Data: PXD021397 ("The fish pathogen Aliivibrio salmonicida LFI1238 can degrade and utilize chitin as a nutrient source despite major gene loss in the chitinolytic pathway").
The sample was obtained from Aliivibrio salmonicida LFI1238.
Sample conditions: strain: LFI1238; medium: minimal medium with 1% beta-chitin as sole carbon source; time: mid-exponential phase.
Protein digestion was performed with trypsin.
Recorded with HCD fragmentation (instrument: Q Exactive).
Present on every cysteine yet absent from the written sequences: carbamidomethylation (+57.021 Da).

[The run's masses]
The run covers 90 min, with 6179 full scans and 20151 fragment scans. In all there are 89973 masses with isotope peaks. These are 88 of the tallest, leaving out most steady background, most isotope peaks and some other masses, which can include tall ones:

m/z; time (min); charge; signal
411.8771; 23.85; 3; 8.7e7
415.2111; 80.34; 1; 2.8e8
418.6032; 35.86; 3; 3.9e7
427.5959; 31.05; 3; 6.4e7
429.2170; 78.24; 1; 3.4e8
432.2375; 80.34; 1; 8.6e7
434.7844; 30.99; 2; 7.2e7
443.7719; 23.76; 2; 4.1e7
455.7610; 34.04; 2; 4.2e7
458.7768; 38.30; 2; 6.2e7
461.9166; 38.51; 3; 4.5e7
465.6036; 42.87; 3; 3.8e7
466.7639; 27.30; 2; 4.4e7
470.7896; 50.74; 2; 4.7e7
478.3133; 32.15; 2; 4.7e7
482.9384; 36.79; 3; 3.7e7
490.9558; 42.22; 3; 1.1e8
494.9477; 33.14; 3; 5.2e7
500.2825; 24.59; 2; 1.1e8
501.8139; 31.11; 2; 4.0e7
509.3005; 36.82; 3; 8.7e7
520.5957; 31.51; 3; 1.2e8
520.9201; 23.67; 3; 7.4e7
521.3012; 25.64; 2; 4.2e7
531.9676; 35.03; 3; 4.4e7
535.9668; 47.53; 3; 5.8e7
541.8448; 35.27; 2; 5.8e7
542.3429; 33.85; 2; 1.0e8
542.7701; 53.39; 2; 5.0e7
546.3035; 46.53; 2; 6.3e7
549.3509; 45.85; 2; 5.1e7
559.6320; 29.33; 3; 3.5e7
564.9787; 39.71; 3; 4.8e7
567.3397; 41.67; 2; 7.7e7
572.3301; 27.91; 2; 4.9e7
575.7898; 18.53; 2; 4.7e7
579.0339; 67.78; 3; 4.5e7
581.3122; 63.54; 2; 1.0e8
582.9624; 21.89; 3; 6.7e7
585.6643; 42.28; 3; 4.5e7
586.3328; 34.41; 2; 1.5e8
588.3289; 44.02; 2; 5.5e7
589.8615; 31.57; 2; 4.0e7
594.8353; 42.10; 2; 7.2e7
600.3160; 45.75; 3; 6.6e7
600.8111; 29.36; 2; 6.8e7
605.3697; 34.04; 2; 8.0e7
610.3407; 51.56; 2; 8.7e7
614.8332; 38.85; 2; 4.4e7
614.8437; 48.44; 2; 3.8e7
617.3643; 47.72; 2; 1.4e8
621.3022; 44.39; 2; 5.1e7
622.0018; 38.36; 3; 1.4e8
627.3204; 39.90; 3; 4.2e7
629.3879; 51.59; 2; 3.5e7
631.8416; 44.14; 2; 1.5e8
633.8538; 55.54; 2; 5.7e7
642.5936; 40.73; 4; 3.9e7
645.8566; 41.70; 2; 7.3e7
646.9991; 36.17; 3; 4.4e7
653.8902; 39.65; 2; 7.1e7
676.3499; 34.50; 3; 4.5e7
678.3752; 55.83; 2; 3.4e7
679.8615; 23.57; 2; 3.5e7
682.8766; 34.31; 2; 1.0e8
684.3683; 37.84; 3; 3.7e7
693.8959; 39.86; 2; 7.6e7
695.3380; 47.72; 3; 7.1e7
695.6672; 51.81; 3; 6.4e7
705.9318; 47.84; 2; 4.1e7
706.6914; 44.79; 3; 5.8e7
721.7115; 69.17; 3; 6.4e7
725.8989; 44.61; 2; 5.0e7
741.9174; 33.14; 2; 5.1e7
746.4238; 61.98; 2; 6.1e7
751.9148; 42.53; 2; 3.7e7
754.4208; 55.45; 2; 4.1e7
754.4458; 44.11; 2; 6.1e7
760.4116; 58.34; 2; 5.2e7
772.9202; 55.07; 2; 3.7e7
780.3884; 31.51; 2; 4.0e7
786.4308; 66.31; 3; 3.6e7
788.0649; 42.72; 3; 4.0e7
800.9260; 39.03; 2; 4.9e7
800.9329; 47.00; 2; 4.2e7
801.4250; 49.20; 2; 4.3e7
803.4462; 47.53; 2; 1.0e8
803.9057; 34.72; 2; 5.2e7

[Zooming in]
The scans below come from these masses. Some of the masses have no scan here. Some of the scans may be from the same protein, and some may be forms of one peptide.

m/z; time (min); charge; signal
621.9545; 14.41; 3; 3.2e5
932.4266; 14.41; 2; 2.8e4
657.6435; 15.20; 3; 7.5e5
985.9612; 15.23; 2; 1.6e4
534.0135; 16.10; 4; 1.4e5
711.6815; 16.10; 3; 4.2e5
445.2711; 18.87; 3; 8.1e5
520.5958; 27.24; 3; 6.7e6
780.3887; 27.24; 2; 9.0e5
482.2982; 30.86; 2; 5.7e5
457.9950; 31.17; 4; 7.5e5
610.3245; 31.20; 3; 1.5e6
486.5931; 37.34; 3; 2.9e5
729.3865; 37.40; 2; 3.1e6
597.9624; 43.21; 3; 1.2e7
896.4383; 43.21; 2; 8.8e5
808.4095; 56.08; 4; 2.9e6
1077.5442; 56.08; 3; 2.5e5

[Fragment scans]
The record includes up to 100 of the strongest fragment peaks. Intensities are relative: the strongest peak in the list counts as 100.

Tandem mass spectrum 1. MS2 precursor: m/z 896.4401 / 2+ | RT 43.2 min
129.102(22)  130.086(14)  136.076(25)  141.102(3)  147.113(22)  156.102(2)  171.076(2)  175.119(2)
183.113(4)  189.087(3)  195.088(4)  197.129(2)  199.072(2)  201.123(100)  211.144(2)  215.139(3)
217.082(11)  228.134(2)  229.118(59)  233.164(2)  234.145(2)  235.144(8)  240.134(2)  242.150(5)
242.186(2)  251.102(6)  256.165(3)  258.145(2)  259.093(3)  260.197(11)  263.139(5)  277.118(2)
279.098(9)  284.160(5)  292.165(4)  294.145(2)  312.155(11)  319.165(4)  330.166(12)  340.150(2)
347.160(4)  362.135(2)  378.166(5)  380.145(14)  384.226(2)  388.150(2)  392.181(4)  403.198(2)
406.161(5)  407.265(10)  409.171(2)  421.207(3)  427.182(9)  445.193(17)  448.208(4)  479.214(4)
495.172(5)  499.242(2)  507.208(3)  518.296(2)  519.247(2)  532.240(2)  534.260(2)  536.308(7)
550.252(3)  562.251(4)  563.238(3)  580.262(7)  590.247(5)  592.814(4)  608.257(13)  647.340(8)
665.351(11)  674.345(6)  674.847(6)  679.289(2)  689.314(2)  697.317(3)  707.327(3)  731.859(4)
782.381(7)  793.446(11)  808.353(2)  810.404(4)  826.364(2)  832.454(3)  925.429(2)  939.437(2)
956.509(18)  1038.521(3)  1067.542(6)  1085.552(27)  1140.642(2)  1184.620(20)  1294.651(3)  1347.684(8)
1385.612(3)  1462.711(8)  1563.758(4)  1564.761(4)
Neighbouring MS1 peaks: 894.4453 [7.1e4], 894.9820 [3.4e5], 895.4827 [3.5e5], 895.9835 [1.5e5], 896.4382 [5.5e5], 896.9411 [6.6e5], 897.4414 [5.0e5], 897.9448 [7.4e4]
Annotated peaks:
147.11 y1
260.20 y2
407.27 y3
536.31 y4
665.35 y5
793.45 y6
956.51 y7
1085.55 y8
1184.62 y9
592.81 y9++
1347.68 y10
674.35 y10++
1462.71 y11
731.86 y11++
1563.76 y12
782.38 y12++
229.12 b2
330.17 b3
445.19 b4
608.26 b5
707.33 b6
1385.61 b11
129.10 y1-H2O
130.09 y1-NH3
242.19 y2-H2O
518.30 y4-H2O
647.34 y5-H2O
1067.54 y8-H2O
312.16 b3-H2O
427.18 b4-H2O
590.25 b5-H2O
689.31 b6-H2O
201.12 a2
580.26 a5
189.09 int. TD-CO
197.13 int. LT-H2O
199.07 int. TD-H2O
215.14 int. LT
217.08 int. TD
235.14 int. YV-CO
240.13 int. KE-H2O
251.10 int. DY-CO
258.15 int. KE
259.09 int. EE
263.14 int. YV
277.12 int. EF
279.10 int. DY
292.17 int. YK
362.14 int. TDY-H2O
378.17 int. DYV
380.15 int. TDY
388.15 int. EEF-H2O
392.18 int. YVE
403.20 int. EYK-H2O
406.16 int. EEF
421.21 int. EYK
479.21 int. TDYV
507.21 int. DYVE
519.25 int. EEFL
534.26 int. KEEF
550.25 int. EYKE
136.08 immonium Y
674.85 y10++ isotope
1564.76 y12 isotope
Rank 1: DLTDYVEYKEEFLK
Reliability: 99%
Source protein: Enoyl-[acyl-carrier-protein] reductase [NADH] (fabV, B6EHQ2)

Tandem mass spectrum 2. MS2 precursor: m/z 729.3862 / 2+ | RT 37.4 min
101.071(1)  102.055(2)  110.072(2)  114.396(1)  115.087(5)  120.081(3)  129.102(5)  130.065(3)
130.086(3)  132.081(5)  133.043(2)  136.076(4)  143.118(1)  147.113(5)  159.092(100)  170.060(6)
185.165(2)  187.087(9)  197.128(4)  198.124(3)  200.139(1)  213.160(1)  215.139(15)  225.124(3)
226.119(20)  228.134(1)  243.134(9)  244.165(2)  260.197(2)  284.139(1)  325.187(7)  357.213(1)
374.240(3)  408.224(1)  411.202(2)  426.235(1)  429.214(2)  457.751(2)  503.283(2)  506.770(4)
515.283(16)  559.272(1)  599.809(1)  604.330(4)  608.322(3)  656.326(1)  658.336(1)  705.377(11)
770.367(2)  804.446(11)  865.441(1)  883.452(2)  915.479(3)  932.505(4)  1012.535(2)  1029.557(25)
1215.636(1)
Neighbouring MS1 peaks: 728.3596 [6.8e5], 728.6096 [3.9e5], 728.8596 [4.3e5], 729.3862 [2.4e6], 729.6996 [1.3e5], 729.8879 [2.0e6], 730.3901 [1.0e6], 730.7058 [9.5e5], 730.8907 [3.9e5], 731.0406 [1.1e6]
Annotated peaks:
147.11 y1
260.20 y2
374.24 y3
503.28 y4
604.33 y5
705.38 y6
804.45 y7
932.51 y8
1029.56 y9
515.28 y9++
1215.64 y10
608.32 y10++
243.13 b2
429.21 b3
129.10 y1-H2O
130.09 y1-NH3
357.21 y3-NH3
915.48 y8-NH3
457.75 y8-H2O++
1012.54 y9-NH3
506.77 y9-NH3++
599.81 y10-NH3++
225.12 b2-H2O
411.20 b3-H2O
102.06 a1
215.14 a2
198.12 int. PQ-CO
200.14 int. QV-CO
226.12 int. PQ
228.13 int. QV
284.14 int. WP
325.19 int. PQV
426.24 int. PQVT
656.33 int. PQVTTE
101.07 immonium Q
159.09 immonium W
Rank 1: ELWPQVTTENLK
Reliability: 99%
Source protein: Enoyl-[acyl-carrier-protein] reductase [NADH] (fabV, B6EHQ2)

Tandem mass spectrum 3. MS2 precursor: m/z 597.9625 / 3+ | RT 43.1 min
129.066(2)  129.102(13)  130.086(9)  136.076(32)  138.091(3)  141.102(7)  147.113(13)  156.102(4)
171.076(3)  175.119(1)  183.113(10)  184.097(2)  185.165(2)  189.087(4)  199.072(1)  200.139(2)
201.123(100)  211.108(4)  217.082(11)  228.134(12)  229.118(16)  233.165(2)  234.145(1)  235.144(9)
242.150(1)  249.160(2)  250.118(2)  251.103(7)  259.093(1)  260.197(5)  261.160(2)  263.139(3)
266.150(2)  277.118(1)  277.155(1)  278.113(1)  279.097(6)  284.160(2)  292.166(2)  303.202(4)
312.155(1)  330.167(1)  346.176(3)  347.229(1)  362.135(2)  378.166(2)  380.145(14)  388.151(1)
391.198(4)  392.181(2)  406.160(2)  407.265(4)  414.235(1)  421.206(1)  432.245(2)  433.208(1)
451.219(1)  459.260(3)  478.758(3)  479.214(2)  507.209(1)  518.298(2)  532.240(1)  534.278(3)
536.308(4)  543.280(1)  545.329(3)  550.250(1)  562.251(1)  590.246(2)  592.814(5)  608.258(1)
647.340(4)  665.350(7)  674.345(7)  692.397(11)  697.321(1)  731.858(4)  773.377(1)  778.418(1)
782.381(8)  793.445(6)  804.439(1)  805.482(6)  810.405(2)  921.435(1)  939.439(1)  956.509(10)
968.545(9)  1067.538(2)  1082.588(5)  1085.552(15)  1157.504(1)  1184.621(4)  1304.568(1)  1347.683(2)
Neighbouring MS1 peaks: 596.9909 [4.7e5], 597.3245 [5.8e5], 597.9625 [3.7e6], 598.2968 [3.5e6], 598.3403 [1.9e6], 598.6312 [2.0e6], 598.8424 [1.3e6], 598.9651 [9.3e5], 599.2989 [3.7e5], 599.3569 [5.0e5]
The same neutral mass as scan 1, at another charge and at about the same time. The peaks in common include scan 1's y7, y8, y9, y9++, y10, y10++, y11++ and y12++.
Annotated peaks:
147.11 y1
260.20 y2
407.27 y3
536.31 y4
665.35 y5
793.45 y6
956.51 y7
478.76 y7++
1085.55 y8
543.28 y8++
1184.62 y9
592.81 y9++
1347.68 y10
674.35 y10++
731.86 y11++
782.38 y12++
229.12 b2
330.17 b3
608.26 b5
129.10 y1-H2O
130.09 y1-NH3
518.30 y4-H2O
647.34 y5-H2O
1067.54 y8-H2O
534.28 y8-H2O++
773.38 y12-H2O++
211.11 b2-H2O
312.16 b3-H2O
590.25 b5-H2O
201.12 a2
189.09 int. TD-CO
199.07 int. TD-H2O
217.08 int. TD
233.17 int. FL-CO
235.14 int. YV-CO
251.10 int. DY-CO
259.09 int. EE
261.16 int. FL
263.14 int. YV
277.12 int. EF
279.10 int. DY
292.17 int. YK
362.14 int. TDY-H2O
378.17 int. DYV
380.15 int. TDY
388.15 int. EEF-H2O
392.18 int. YVE
406.16 int. EEF
421.21 int. EYK
479.21 int. TDYV
507.21 int. DYVE
550.25 int. EYKE
136.08 immonium Y
Rank 1: DLTDYVEYKEEFLK
Reliability: 99%
Source protein: Enoyl-[acyl-carrier-protein] reductase [NADH] (fabV, B6EHQ2)
Probable co-eluting peptide: INYLFLEGVK (2+, m/z 598.34): b2 228.13, y3 303.20, b3 391.20, y4 432.25, y5 545.33, y6 692.40, y7 805.48, y8 968.55, y9 1082.59

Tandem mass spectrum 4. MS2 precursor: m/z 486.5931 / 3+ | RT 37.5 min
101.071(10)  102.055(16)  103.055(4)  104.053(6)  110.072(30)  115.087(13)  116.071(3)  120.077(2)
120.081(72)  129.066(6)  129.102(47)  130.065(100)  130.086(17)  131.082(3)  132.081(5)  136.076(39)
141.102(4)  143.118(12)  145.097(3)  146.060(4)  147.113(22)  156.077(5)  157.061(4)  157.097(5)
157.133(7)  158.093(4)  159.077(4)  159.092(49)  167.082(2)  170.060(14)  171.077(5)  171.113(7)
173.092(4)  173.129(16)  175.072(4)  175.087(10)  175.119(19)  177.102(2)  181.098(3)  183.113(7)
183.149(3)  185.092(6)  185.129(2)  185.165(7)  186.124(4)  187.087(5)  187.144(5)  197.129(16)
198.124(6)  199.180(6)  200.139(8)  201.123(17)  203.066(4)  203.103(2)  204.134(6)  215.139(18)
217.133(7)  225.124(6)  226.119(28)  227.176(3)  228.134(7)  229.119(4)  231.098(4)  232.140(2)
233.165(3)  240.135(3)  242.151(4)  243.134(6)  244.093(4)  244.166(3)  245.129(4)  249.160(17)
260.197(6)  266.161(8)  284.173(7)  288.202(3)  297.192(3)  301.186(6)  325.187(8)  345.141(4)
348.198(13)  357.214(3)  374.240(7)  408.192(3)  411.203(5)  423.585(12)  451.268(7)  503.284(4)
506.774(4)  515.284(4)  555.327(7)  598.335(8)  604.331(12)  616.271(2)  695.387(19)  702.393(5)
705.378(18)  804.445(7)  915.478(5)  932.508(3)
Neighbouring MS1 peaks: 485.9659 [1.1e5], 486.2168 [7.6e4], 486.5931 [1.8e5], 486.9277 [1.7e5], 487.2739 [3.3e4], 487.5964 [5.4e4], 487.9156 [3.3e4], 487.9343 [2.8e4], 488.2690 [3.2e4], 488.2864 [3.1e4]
Same neutral mass as scan 2, in a different charge state and at about the same time. Recurring here: scan 2's y2, y3, y4, y5, y6, y7, y8 and y9++.
Annotated peaks:
147.11 y1
260.20 y2
374.24 y3
503.28 y4
604.33 y5
705.38 y6
804.45 y7
932.51 y8
515.28 y9++
243.13 b2
129.10 y1-H2O
130.09 y1-NH3
357.21 y3-NH3
915.48 y8-NH3
506.77 y9-NH3++
225.12 b2-H2O
411.20 b3-H2O
102.06 a1
215.14 a2
325.19 int. PQV
345.14 int. TEN
101.07 immonium Q
159.09 immonium W
Rank 1: ELWPQVTTENLK
Reliability: 99%
Source protein: Enoyl-[acyl-carrier-protein] reductase [NADH] (fabV, B6EHQ2)

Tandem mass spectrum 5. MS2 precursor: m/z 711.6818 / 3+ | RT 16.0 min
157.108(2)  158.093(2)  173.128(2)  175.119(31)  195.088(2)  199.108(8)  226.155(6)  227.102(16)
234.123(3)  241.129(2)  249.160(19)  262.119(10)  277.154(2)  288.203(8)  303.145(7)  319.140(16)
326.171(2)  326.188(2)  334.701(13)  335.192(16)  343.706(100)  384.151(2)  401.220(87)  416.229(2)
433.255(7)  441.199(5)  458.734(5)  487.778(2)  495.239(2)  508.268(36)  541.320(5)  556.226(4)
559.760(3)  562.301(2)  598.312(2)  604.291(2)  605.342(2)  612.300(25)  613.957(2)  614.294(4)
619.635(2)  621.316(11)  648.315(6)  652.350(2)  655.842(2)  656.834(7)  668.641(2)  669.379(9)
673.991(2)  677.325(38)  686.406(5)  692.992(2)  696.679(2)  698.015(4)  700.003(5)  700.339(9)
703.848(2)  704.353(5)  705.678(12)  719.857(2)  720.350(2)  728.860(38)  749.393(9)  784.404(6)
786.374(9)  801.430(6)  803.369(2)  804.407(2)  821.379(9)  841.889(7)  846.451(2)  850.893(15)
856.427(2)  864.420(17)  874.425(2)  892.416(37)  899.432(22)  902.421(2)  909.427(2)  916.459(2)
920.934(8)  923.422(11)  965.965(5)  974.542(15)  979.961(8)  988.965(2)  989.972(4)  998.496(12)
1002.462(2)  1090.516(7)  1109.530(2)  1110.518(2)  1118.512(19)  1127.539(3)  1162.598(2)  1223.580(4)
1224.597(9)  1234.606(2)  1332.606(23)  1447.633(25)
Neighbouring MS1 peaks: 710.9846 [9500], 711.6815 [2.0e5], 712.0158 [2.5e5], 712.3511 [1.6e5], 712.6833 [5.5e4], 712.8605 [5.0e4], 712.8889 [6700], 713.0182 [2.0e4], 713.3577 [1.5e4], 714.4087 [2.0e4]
Annotated peaks:
175.12 y1
288.20 y2
686.41 y5
343.71 y5++
801.43 y6
401.22 y6++
916.46 y7
458.73 y7++
508.27 y8++
621.32 y10++
656.83 y11++
728.86 y13++
786.37 y14++
850.89 y15++
619.64 y16+++
673.99 y17+++
277.15 b2
433.26 b3
562.30 b4
677.33 b5
821.38 b7
892.42 b8
495.24 b9++
1118.51 b10
559.76 b10++
1332.61 b12
1447.63 b13
923.42 b16++
979.96 b17++
157.11 y1-H2O
158.09 y1-NH3
541.32 y4-NH3
669.38 y5-NH3
335.19 y5-NH3++
784.40 y6-NH3
899.43 y7-NH3
998.50 y8-NH3
1127.54 y9-NH3
1224.60 y10-NH3
648.32 y11-NH3++
719.86 y13-H2O++
720.35 y13-NH3++
841.89 y15-H2O++
416.23 b3-NH3
803.37 b7-H2O
249.16 a2
864.42 a8
1090.52 a10
705.68 prec-H2O+++
199.11 int. PE-CO
227.10 int. PE
326.17 int. PEV
441.20 int. PEVD
556.23 int. PEVDD
Rank 1: LYREDGSAPEVDDQNRLR
Reliability: 99%
Source protein: Enoyl-[acyl-carrier-protein] reductase [NADH] (fabV, B6EHQ2)

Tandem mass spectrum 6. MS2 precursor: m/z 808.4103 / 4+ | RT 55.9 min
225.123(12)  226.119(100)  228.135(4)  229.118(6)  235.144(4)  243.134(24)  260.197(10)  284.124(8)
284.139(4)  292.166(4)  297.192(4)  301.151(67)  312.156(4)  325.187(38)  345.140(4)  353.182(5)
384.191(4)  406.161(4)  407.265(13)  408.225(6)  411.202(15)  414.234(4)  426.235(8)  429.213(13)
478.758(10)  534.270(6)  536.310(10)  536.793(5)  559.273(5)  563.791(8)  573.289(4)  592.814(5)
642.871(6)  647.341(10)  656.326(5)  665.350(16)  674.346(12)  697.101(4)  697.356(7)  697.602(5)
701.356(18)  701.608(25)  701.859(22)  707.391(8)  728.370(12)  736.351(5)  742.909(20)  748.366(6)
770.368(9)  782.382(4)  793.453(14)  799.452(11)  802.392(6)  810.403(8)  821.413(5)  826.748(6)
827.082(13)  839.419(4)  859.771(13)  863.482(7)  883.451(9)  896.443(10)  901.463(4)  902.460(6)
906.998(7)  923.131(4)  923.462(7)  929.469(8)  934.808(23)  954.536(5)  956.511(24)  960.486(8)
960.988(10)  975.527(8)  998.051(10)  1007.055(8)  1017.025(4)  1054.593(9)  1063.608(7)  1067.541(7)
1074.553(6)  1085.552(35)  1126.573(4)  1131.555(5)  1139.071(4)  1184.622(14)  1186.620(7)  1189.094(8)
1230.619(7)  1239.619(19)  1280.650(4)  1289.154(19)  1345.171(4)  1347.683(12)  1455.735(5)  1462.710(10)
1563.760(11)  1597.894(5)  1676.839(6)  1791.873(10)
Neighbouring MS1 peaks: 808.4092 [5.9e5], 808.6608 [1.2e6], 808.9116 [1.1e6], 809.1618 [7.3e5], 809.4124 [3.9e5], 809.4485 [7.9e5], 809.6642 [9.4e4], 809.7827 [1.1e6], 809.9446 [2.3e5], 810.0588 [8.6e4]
Compared with scan 3, the neutral mass is about 1438.75 Da heavier. The peaks in common include scan 3's y7, y7++, y8, y9, y9++, y10, y10++ and y12++.
Annotated peaks:
260.20 y2
407.27 y3
536.31 y4
665.35 y5
793.45 y6
956.51 y7
478.76 y7++
1085.55 y8
1184.62 y9
592.81 y9++
1347.68 y10
674.35 y10++
1462.71 y11
1563.76 y12
782.38 y12++
1676.84 y13
1791.87 y14
896.44 y14++
960.49 y15++
1017.03 y16++
1189.09 y19++
1239.62 y20++
826.75 y20+++
1289.15 y21++
859.77 y21+++
902.46 y22+++
934.81 y23+++
701.36 y23++++
243.13 b2
429.21 b3
647.34 y5-H2O
1067.54 y8-H2O
534.27 y8-H2O++
1230.62 y20-H2O++
1280.65 y21-NH3++
225.12 b2-H2O
411.20 b3-H2O
325.19 int. PQV
345.14 int. TEN
406.16 int. EEF
426.24 int. PQVT
656.33 int. PQVTTE
701.61 y23++++ isotope
701.86 y23++++ 2nd isotope
827.08 y20+++ isotope
960.99 y15++ isotope
Rank 1: ELWPQVTTENLKDLTDYVEYKEEFLK
Reliability: 99%
Source protein: Enoyl-[acyl-carrier-protein] reductase [NADH] (fabV, B6EHQ2)

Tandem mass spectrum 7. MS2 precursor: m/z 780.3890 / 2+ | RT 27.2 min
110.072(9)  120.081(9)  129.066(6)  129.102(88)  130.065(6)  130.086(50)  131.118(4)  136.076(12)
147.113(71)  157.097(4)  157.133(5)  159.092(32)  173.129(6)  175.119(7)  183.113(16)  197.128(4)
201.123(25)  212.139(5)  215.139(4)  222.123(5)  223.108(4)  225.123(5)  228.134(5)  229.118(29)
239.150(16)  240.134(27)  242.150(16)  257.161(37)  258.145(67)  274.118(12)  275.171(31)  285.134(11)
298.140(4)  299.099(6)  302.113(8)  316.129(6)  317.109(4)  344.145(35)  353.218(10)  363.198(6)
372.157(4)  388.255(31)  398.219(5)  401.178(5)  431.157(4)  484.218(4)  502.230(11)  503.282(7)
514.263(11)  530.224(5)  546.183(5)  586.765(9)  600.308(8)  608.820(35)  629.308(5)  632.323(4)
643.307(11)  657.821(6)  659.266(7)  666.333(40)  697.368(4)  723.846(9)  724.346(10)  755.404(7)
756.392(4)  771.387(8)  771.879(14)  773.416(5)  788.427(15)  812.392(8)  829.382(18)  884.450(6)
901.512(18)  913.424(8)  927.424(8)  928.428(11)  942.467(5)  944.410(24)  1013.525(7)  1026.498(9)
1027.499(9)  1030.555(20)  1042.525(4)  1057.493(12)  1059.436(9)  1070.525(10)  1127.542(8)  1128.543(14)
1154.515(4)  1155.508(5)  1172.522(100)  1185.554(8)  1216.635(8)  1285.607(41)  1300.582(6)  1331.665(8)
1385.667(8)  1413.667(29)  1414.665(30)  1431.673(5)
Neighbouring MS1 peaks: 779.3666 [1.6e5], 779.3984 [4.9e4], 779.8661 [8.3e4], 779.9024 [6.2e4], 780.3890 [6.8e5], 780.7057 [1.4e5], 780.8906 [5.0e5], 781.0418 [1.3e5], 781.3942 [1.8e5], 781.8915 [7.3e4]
Annotated peaks:
147.11 y1
275.17 y2
388.26 y3
503.28 y4
632.32 y5
788.43 y6
901.51 y7
1030.56 y8
1216.64 y9
608.82 y9++
1331.67 y10
666.33 y10++
723.85 y11++
229.12 b2
344.15 b3
530.22 b4
659.27 b5
1057.49 b8
1172.52 b9
586.77 b9++
1285.61 b10
643.31 b10++
1413.67 b11
129.10 y1-H2O
130.09 y1-NH3
257.16 y2-H2O
258.15 y2-NH3
1013.53 y8-NH3
600.31 y9-NH3++
657.82 y10-NH3++
1154.52 b9-H2O
201.12 a2
502.23 a4
1385.67 a11
771.39 prec-H2O++
771.88 prec-NH3++
242.15 int. IQ
274.12 int. DW-CO
302.11 int. DW
316.13 int. WE
401.18 int. RED
431.16 int. DWE
514.26 int. LRED
546.18 int. DDWE
159.09 immonium W
724.35 y11++ isotope
1414.67 b11 isotope
Rank 1: LDDWELREDIQK
Reliability: 99%
Source protein: Enoyl-[acyl-carrier-protein] reductase [NADH] (fabV, B6EHQ2)

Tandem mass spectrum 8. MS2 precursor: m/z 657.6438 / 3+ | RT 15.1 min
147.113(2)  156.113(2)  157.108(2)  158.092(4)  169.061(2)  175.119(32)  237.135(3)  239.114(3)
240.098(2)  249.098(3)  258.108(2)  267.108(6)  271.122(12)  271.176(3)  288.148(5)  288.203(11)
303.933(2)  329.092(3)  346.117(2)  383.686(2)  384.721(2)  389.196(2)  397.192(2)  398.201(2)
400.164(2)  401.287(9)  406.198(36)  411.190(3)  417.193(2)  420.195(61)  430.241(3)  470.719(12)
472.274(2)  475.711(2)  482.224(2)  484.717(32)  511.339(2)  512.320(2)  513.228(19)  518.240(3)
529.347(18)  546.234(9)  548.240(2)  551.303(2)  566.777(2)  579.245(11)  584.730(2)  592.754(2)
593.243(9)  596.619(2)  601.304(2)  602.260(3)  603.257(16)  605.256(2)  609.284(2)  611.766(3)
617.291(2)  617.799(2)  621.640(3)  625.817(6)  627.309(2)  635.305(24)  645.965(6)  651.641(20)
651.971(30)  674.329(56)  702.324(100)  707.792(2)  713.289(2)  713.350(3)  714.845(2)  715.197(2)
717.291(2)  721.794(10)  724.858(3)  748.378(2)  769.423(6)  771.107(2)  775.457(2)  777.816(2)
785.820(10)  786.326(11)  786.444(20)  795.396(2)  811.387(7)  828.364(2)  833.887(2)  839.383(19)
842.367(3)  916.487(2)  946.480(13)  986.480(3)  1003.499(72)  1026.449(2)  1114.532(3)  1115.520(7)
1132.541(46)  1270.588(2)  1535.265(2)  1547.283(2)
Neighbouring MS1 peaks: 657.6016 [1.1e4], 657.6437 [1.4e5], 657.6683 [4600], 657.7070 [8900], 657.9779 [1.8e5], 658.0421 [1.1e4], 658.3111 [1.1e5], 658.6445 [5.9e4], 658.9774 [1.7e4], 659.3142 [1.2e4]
Annotated peaks:
175.12 y1
288.20 y2
401.29 y3
529.35 y4
786.44 y6
946.48 y7
1003.50 y8
1132.54 y9
566.78 y9++
635.31 y10++
713.35 y12++
288.15 b2
417.19 b3
546.23 b4
603.26 b5
702.32 b6
839.38 b7
420.20 b7++
484.72 b8++
513.23 b9++
593.24 b10++
721.79 b12++
785.82 b13++
842.37 b14++
157.11 y1-H2O
158.09 y1-NH3
271.18 y2-NH3
511.34 y4-H2O
512.32 y4-NH3
769.42 y6-NH3
384.72 y6-H2O++
986.48 y8-NH3
1114.53 y9-H2O
1115.52 y9-NH3
271.12 b2-NH3
400.16 b3-NH3
411.19 b7-H2O++
475.71 b8-H2O++
584.73 b10-NH3++
389.20 a3
518.24 a4
674.33 a6
811.39 a7
651.64 prec-H2O+++
651.97 prec-NH3+++
237.14 int. VH
239.11 int. HE-CO
240.10 int. QE-H2O
249.10 int. HE-H2O
258.11 int. QE
267.11 int. HE
346.12 int. GCQ
786.33 b13++ isotope
Rank 1: MREEGVHEGCQEQILR
Reliability: 99%
Source protein: Enoyl-[acyl-carrier-protein] reductase [NADH] (fabV, B6EHQ2)

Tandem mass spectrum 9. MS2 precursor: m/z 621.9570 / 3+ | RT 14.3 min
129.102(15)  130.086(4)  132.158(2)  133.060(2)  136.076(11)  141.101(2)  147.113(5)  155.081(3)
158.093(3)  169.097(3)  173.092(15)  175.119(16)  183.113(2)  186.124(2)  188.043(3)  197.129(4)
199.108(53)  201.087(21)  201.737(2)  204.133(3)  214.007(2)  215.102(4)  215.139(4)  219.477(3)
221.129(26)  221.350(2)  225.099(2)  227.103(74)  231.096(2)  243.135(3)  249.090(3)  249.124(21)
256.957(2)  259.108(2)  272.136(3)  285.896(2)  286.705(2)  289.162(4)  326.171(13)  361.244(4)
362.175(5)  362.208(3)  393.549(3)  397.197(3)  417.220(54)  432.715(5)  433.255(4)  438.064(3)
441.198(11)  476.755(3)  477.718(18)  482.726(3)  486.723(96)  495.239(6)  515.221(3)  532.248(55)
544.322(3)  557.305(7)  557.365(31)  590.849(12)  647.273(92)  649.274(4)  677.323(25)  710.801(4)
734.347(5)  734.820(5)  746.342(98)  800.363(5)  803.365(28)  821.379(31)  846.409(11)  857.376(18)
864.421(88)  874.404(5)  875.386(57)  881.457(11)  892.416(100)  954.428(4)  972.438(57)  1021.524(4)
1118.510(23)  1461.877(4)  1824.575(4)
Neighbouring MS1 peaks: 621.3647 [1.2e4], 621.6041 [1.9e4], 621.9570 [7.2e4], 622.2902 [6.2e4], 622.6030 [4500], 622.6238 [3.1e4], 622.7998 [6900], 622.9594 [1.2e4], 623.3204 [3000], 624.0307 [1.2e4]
Compared with scan 5, this peptide measures about 269.17 Da lighter. The peaks in common include scan 5's b3, b5, b7, b8, b9++, b10 and y1. Moved by the same mass, divided by the ion's charge: scan 5's y6 to 532.25 (y4 here), y7 to 647.27 (y5 here), y10++ to 486.72 (y8++ here).
Annotated peaks:
175.12 y1
289.16 y2
417.22 y3
532.25 y4
647.27 y5
746.34 y6
875.39 y7
972.44 y8
486.72 y8++
433.26 b3
677.32 b5
734.35 b6
821.38 b7
892.42 b8
495.24 b9++
1118.51 b10
158.09 y1-NH3
272.14 y2-NH3
515.22 y4-NH3
857.38 y7-H2O
954.43 y8-H2O
477.72 y8-H2O++
803.37 b7-H2O
874.40 b8-H2O
864.42 a8
141.10 int. AP-CO
169.10 int. AP
199.11 int. PE-CO
215.10 int. VD
227.10 int. PE
326.17 int. PEV
441.20 int. PEVD
136.08 immonium Y
Rank 1: LYREDGSAPEVDDQNR
Reliability: 99%
Source protein: Enoyl-[acyl-carrier-protein] reductase [NADH] (fabV, B6EHQ2)

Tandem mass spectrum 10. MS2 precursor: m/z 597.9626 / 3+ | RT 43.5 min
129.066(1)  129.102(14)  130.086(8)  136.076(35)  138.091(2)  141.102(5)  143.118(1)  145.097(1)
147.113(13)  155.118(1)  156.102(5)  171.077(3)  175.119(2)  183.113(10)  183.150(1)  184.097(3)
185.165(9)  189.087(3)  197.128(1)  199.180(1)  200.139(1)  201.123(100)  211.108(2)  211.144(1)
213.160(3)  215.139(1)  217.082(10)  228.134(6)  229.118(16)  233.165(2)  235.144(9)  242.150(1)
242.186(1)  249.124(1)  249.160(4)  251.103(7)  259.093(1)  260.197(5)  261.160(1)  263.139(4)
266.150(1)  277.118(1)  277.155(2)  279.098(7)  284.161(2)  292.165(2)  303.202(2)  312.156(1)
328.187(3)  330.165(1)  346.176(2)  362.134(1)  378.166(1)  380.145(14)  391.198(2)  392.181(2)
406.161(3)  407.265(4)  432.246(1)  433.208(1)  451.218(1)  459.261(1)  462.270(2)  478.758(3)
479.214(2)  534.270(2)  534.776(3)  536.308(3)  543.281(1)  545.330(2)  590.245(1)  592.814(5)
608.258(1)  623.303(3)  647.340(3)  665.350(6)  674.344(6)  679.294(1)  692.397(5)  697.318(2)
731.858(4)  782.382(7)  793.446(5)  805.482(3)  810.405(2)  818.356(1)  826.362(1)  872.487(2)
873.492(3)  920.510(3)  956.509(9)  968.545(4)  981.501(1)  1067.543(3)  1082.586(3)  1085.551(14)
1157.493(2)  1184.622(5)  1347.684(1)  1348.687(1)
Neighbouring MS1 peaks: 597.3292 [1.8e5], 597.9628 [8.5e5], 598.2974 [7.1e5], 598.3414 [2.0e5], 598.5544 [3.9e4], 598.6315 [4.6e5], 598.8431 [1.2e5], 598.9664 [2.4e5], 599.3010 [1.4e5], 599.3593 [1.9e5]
Same precursor as scan 3 and at about the same time. The peaks in common include that scan's y8, y8++, y9, y9++, y10, y10++, y11++ and y12++.
Annotated peaks:
147.11 y1
260.20 y2
407.27 y3
536.31 y4
665.35 y5
793.45 y6
956.51 y7
478.76 y7++
1085.55 y8
543.28 y8++
1184.62 y9
592.81 y9++
1347.68 y10
674.34 y10++
731.86 y11++
782.38 y12++
229.12 b2
330.17 b3
608.26 b5
129.10 y1-H2O
130.09 y1-NH3
242.19 y2-H2O
647.34 y5-H2O
1067.54 y8-H2O
534.27 y8-H2O++
211.11 b2-H2O
312.16 b3-H2O
590.25 b5-H2O
818.36 b7-H2O
201.12 a2
189.09 int. TD-CO
197.13 int. LT-H2O
215.14 int. LT
217.08 int. TD
233.17 int. FL-CO
235.14 int. YV-CO
249.12 int. EF-CO
251.10 int. DY-CO
259.09 int. EE
261.16 int. FL
263.14 int. YV
277.12 int. EF
279.10 int. DY
292.17 int. YK
362.13 int. TDY-H2O
378.17 int. DYV
380.15 int. TDY
392.18 int. YVE
406.16 int. EEF
479.21 int. TDYV
136.08 immonium Y
1348.69 y10 isotope
Rank 1: DLTDYVEYKEEFLK
Reliability: 99%
Source protein: Enoyl-[acyl-carrier-protein] reductase [NADH] (fabV, B6EHQ2)
Probable co-eluting peptide: INYLFLEGVK (2+, m/z 598.34): b2 228.13, y3 303.20, b3 391.20, y4 432.25, y5 545.33, y6 692.40, y7 805.48, y8 968.55, y9 1082.59

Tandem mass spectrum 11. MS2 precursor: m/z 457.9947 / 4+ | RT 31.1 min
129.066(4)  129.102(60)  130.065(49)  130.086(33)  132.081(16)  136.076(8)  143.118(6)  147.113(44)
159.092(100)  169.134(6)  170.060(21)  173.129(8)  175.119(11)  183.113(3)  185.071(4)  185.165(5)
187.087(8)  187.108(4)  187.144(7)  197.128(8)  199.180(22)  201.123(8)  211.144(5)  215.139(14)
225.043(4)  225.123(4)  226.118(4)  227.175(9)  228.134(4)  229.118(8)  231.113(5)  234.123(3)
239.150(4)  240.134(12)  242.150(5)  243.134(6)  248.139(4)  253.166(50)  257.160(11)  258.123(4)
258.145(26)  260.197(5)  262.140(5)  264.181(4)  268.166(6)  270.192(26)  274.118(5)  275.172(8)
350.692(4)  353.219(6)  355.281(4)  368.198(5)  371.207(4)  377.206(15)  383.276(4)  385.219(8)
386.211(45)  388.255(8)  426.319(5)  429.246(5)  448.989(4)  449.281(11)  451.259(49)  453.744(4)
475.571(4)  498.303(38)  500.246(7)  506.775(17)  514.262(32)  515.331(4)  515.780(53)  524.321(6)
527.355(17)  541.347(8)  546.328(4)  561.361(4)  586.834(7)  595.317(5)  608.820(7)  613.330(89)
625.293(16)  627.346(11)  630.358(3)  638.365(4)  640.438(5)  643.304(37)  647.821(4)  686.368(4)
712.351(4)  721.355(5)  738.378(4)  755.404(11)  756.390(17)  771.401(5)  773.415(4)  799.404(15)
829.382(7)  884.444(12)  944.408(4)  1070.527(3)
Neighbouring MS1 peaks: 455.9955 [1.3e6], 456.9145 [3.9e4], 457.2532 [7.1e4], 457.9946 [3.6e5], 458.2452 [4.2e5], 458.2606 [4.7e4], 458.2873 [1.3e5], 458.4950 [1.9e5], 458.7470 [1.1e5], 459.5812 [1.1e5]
Relative to scan 7, the neutral mass is about 269.19 Da heavier. The peaks in common include that scan's y1, y2, y3 and y9++. Shifted by that mass, divided by the ion's charge: scan 7's b2 to 498.30 (b4 here), b3 to 613.33 (b5 here), b4 to 799.40 (b6 here), b9++ to 721.36 (b11++ here).
Annotated peaks:
147.11 y1
275.17 y2
388.26 y3
451.26 y7++
515.78 y8++
608.82 y9++
270.19 b2
383.28 b3
498.30 b4
613.33 b5
799.40 b6
721.36 b11++
129.10 y1-H2O
130.09 y1-NH3
257.16 y2-H2O
258.15 y2-NH3
771.40 y6-NH3
506.78 y8-H2O++
253.17 b2-NH3
595.32 b5-H2O
712.35 b11-H2O++
355.28 a3
201.12 int. LD-CO
215.14 int. EL-CO
225.12 int. EL-H2O
229.12 int. LD
242.15 int. IQ
243.13 int. EL
385.22 int. RLD
500.25 int. RLDD
514.26 int. LRED
159.09 immonium W
Rank 1: LRLDDWELREDIQK
Reliability: 99%
Source protein: Enoyl-[acyl-carrier-protein] reductase [NADH] (fabV, B6EHQ2)

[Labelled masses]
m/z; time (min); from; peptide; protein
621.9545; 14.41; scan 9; LYREDGSAPEVDDQNR; fabV
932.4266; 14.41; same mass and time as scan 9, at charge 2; LYREDGSAPEVDDQNR; fabV
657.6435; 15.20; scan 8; MREEGVHEGCQEQILR; fabV
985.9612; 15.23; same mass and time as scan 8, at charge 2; MREEGVHEGCQEQILR; fabV
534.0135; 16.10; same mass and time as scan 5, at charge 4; LYREDGSAPEVDDQNRLR; fabV
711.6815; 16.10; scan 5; LYREDGSAPEVDDQNRLR; fabV
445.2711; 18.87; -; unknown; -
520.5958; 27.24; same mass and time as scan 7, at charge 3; LDDWELREDIQK; fabV
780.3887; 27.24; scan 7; LDDWELREDIQK; fabV
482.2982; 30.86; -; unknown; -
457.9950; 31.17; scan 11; LRLDDWELREDIQK; fabV
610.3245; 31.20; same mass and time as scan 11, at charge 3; LRLDDWELREDIQK; fabV
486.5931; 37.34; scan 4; ELWPQVTTENLK; fabV
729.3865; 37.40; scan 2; ELWPQVTTENLK; fabV
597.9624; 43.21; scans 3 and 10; DLTDYVEYKEEFLK; fabV
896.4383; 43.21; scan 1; DLTDYVEYKEEFLK; fabV
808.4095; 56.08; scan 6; ELWPQVTTENLKDLTDYVEYKEEFLK; fabV
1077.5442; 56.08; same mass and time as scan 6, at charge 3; ELWPQVTTENLKDLTDYVEYKEEFLK; fabV

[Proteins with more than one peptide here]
- Scans 1, 2, 3, 4, 5, 6, 7, 8, 9, 10 and 11: 8 peptides of Enoyl-[acyl-carrier-protein] reductase [NADH] (fabV, B6EHQ2). These scans cover residues 295-310, 316-345 and 349-374 of its 400 residues.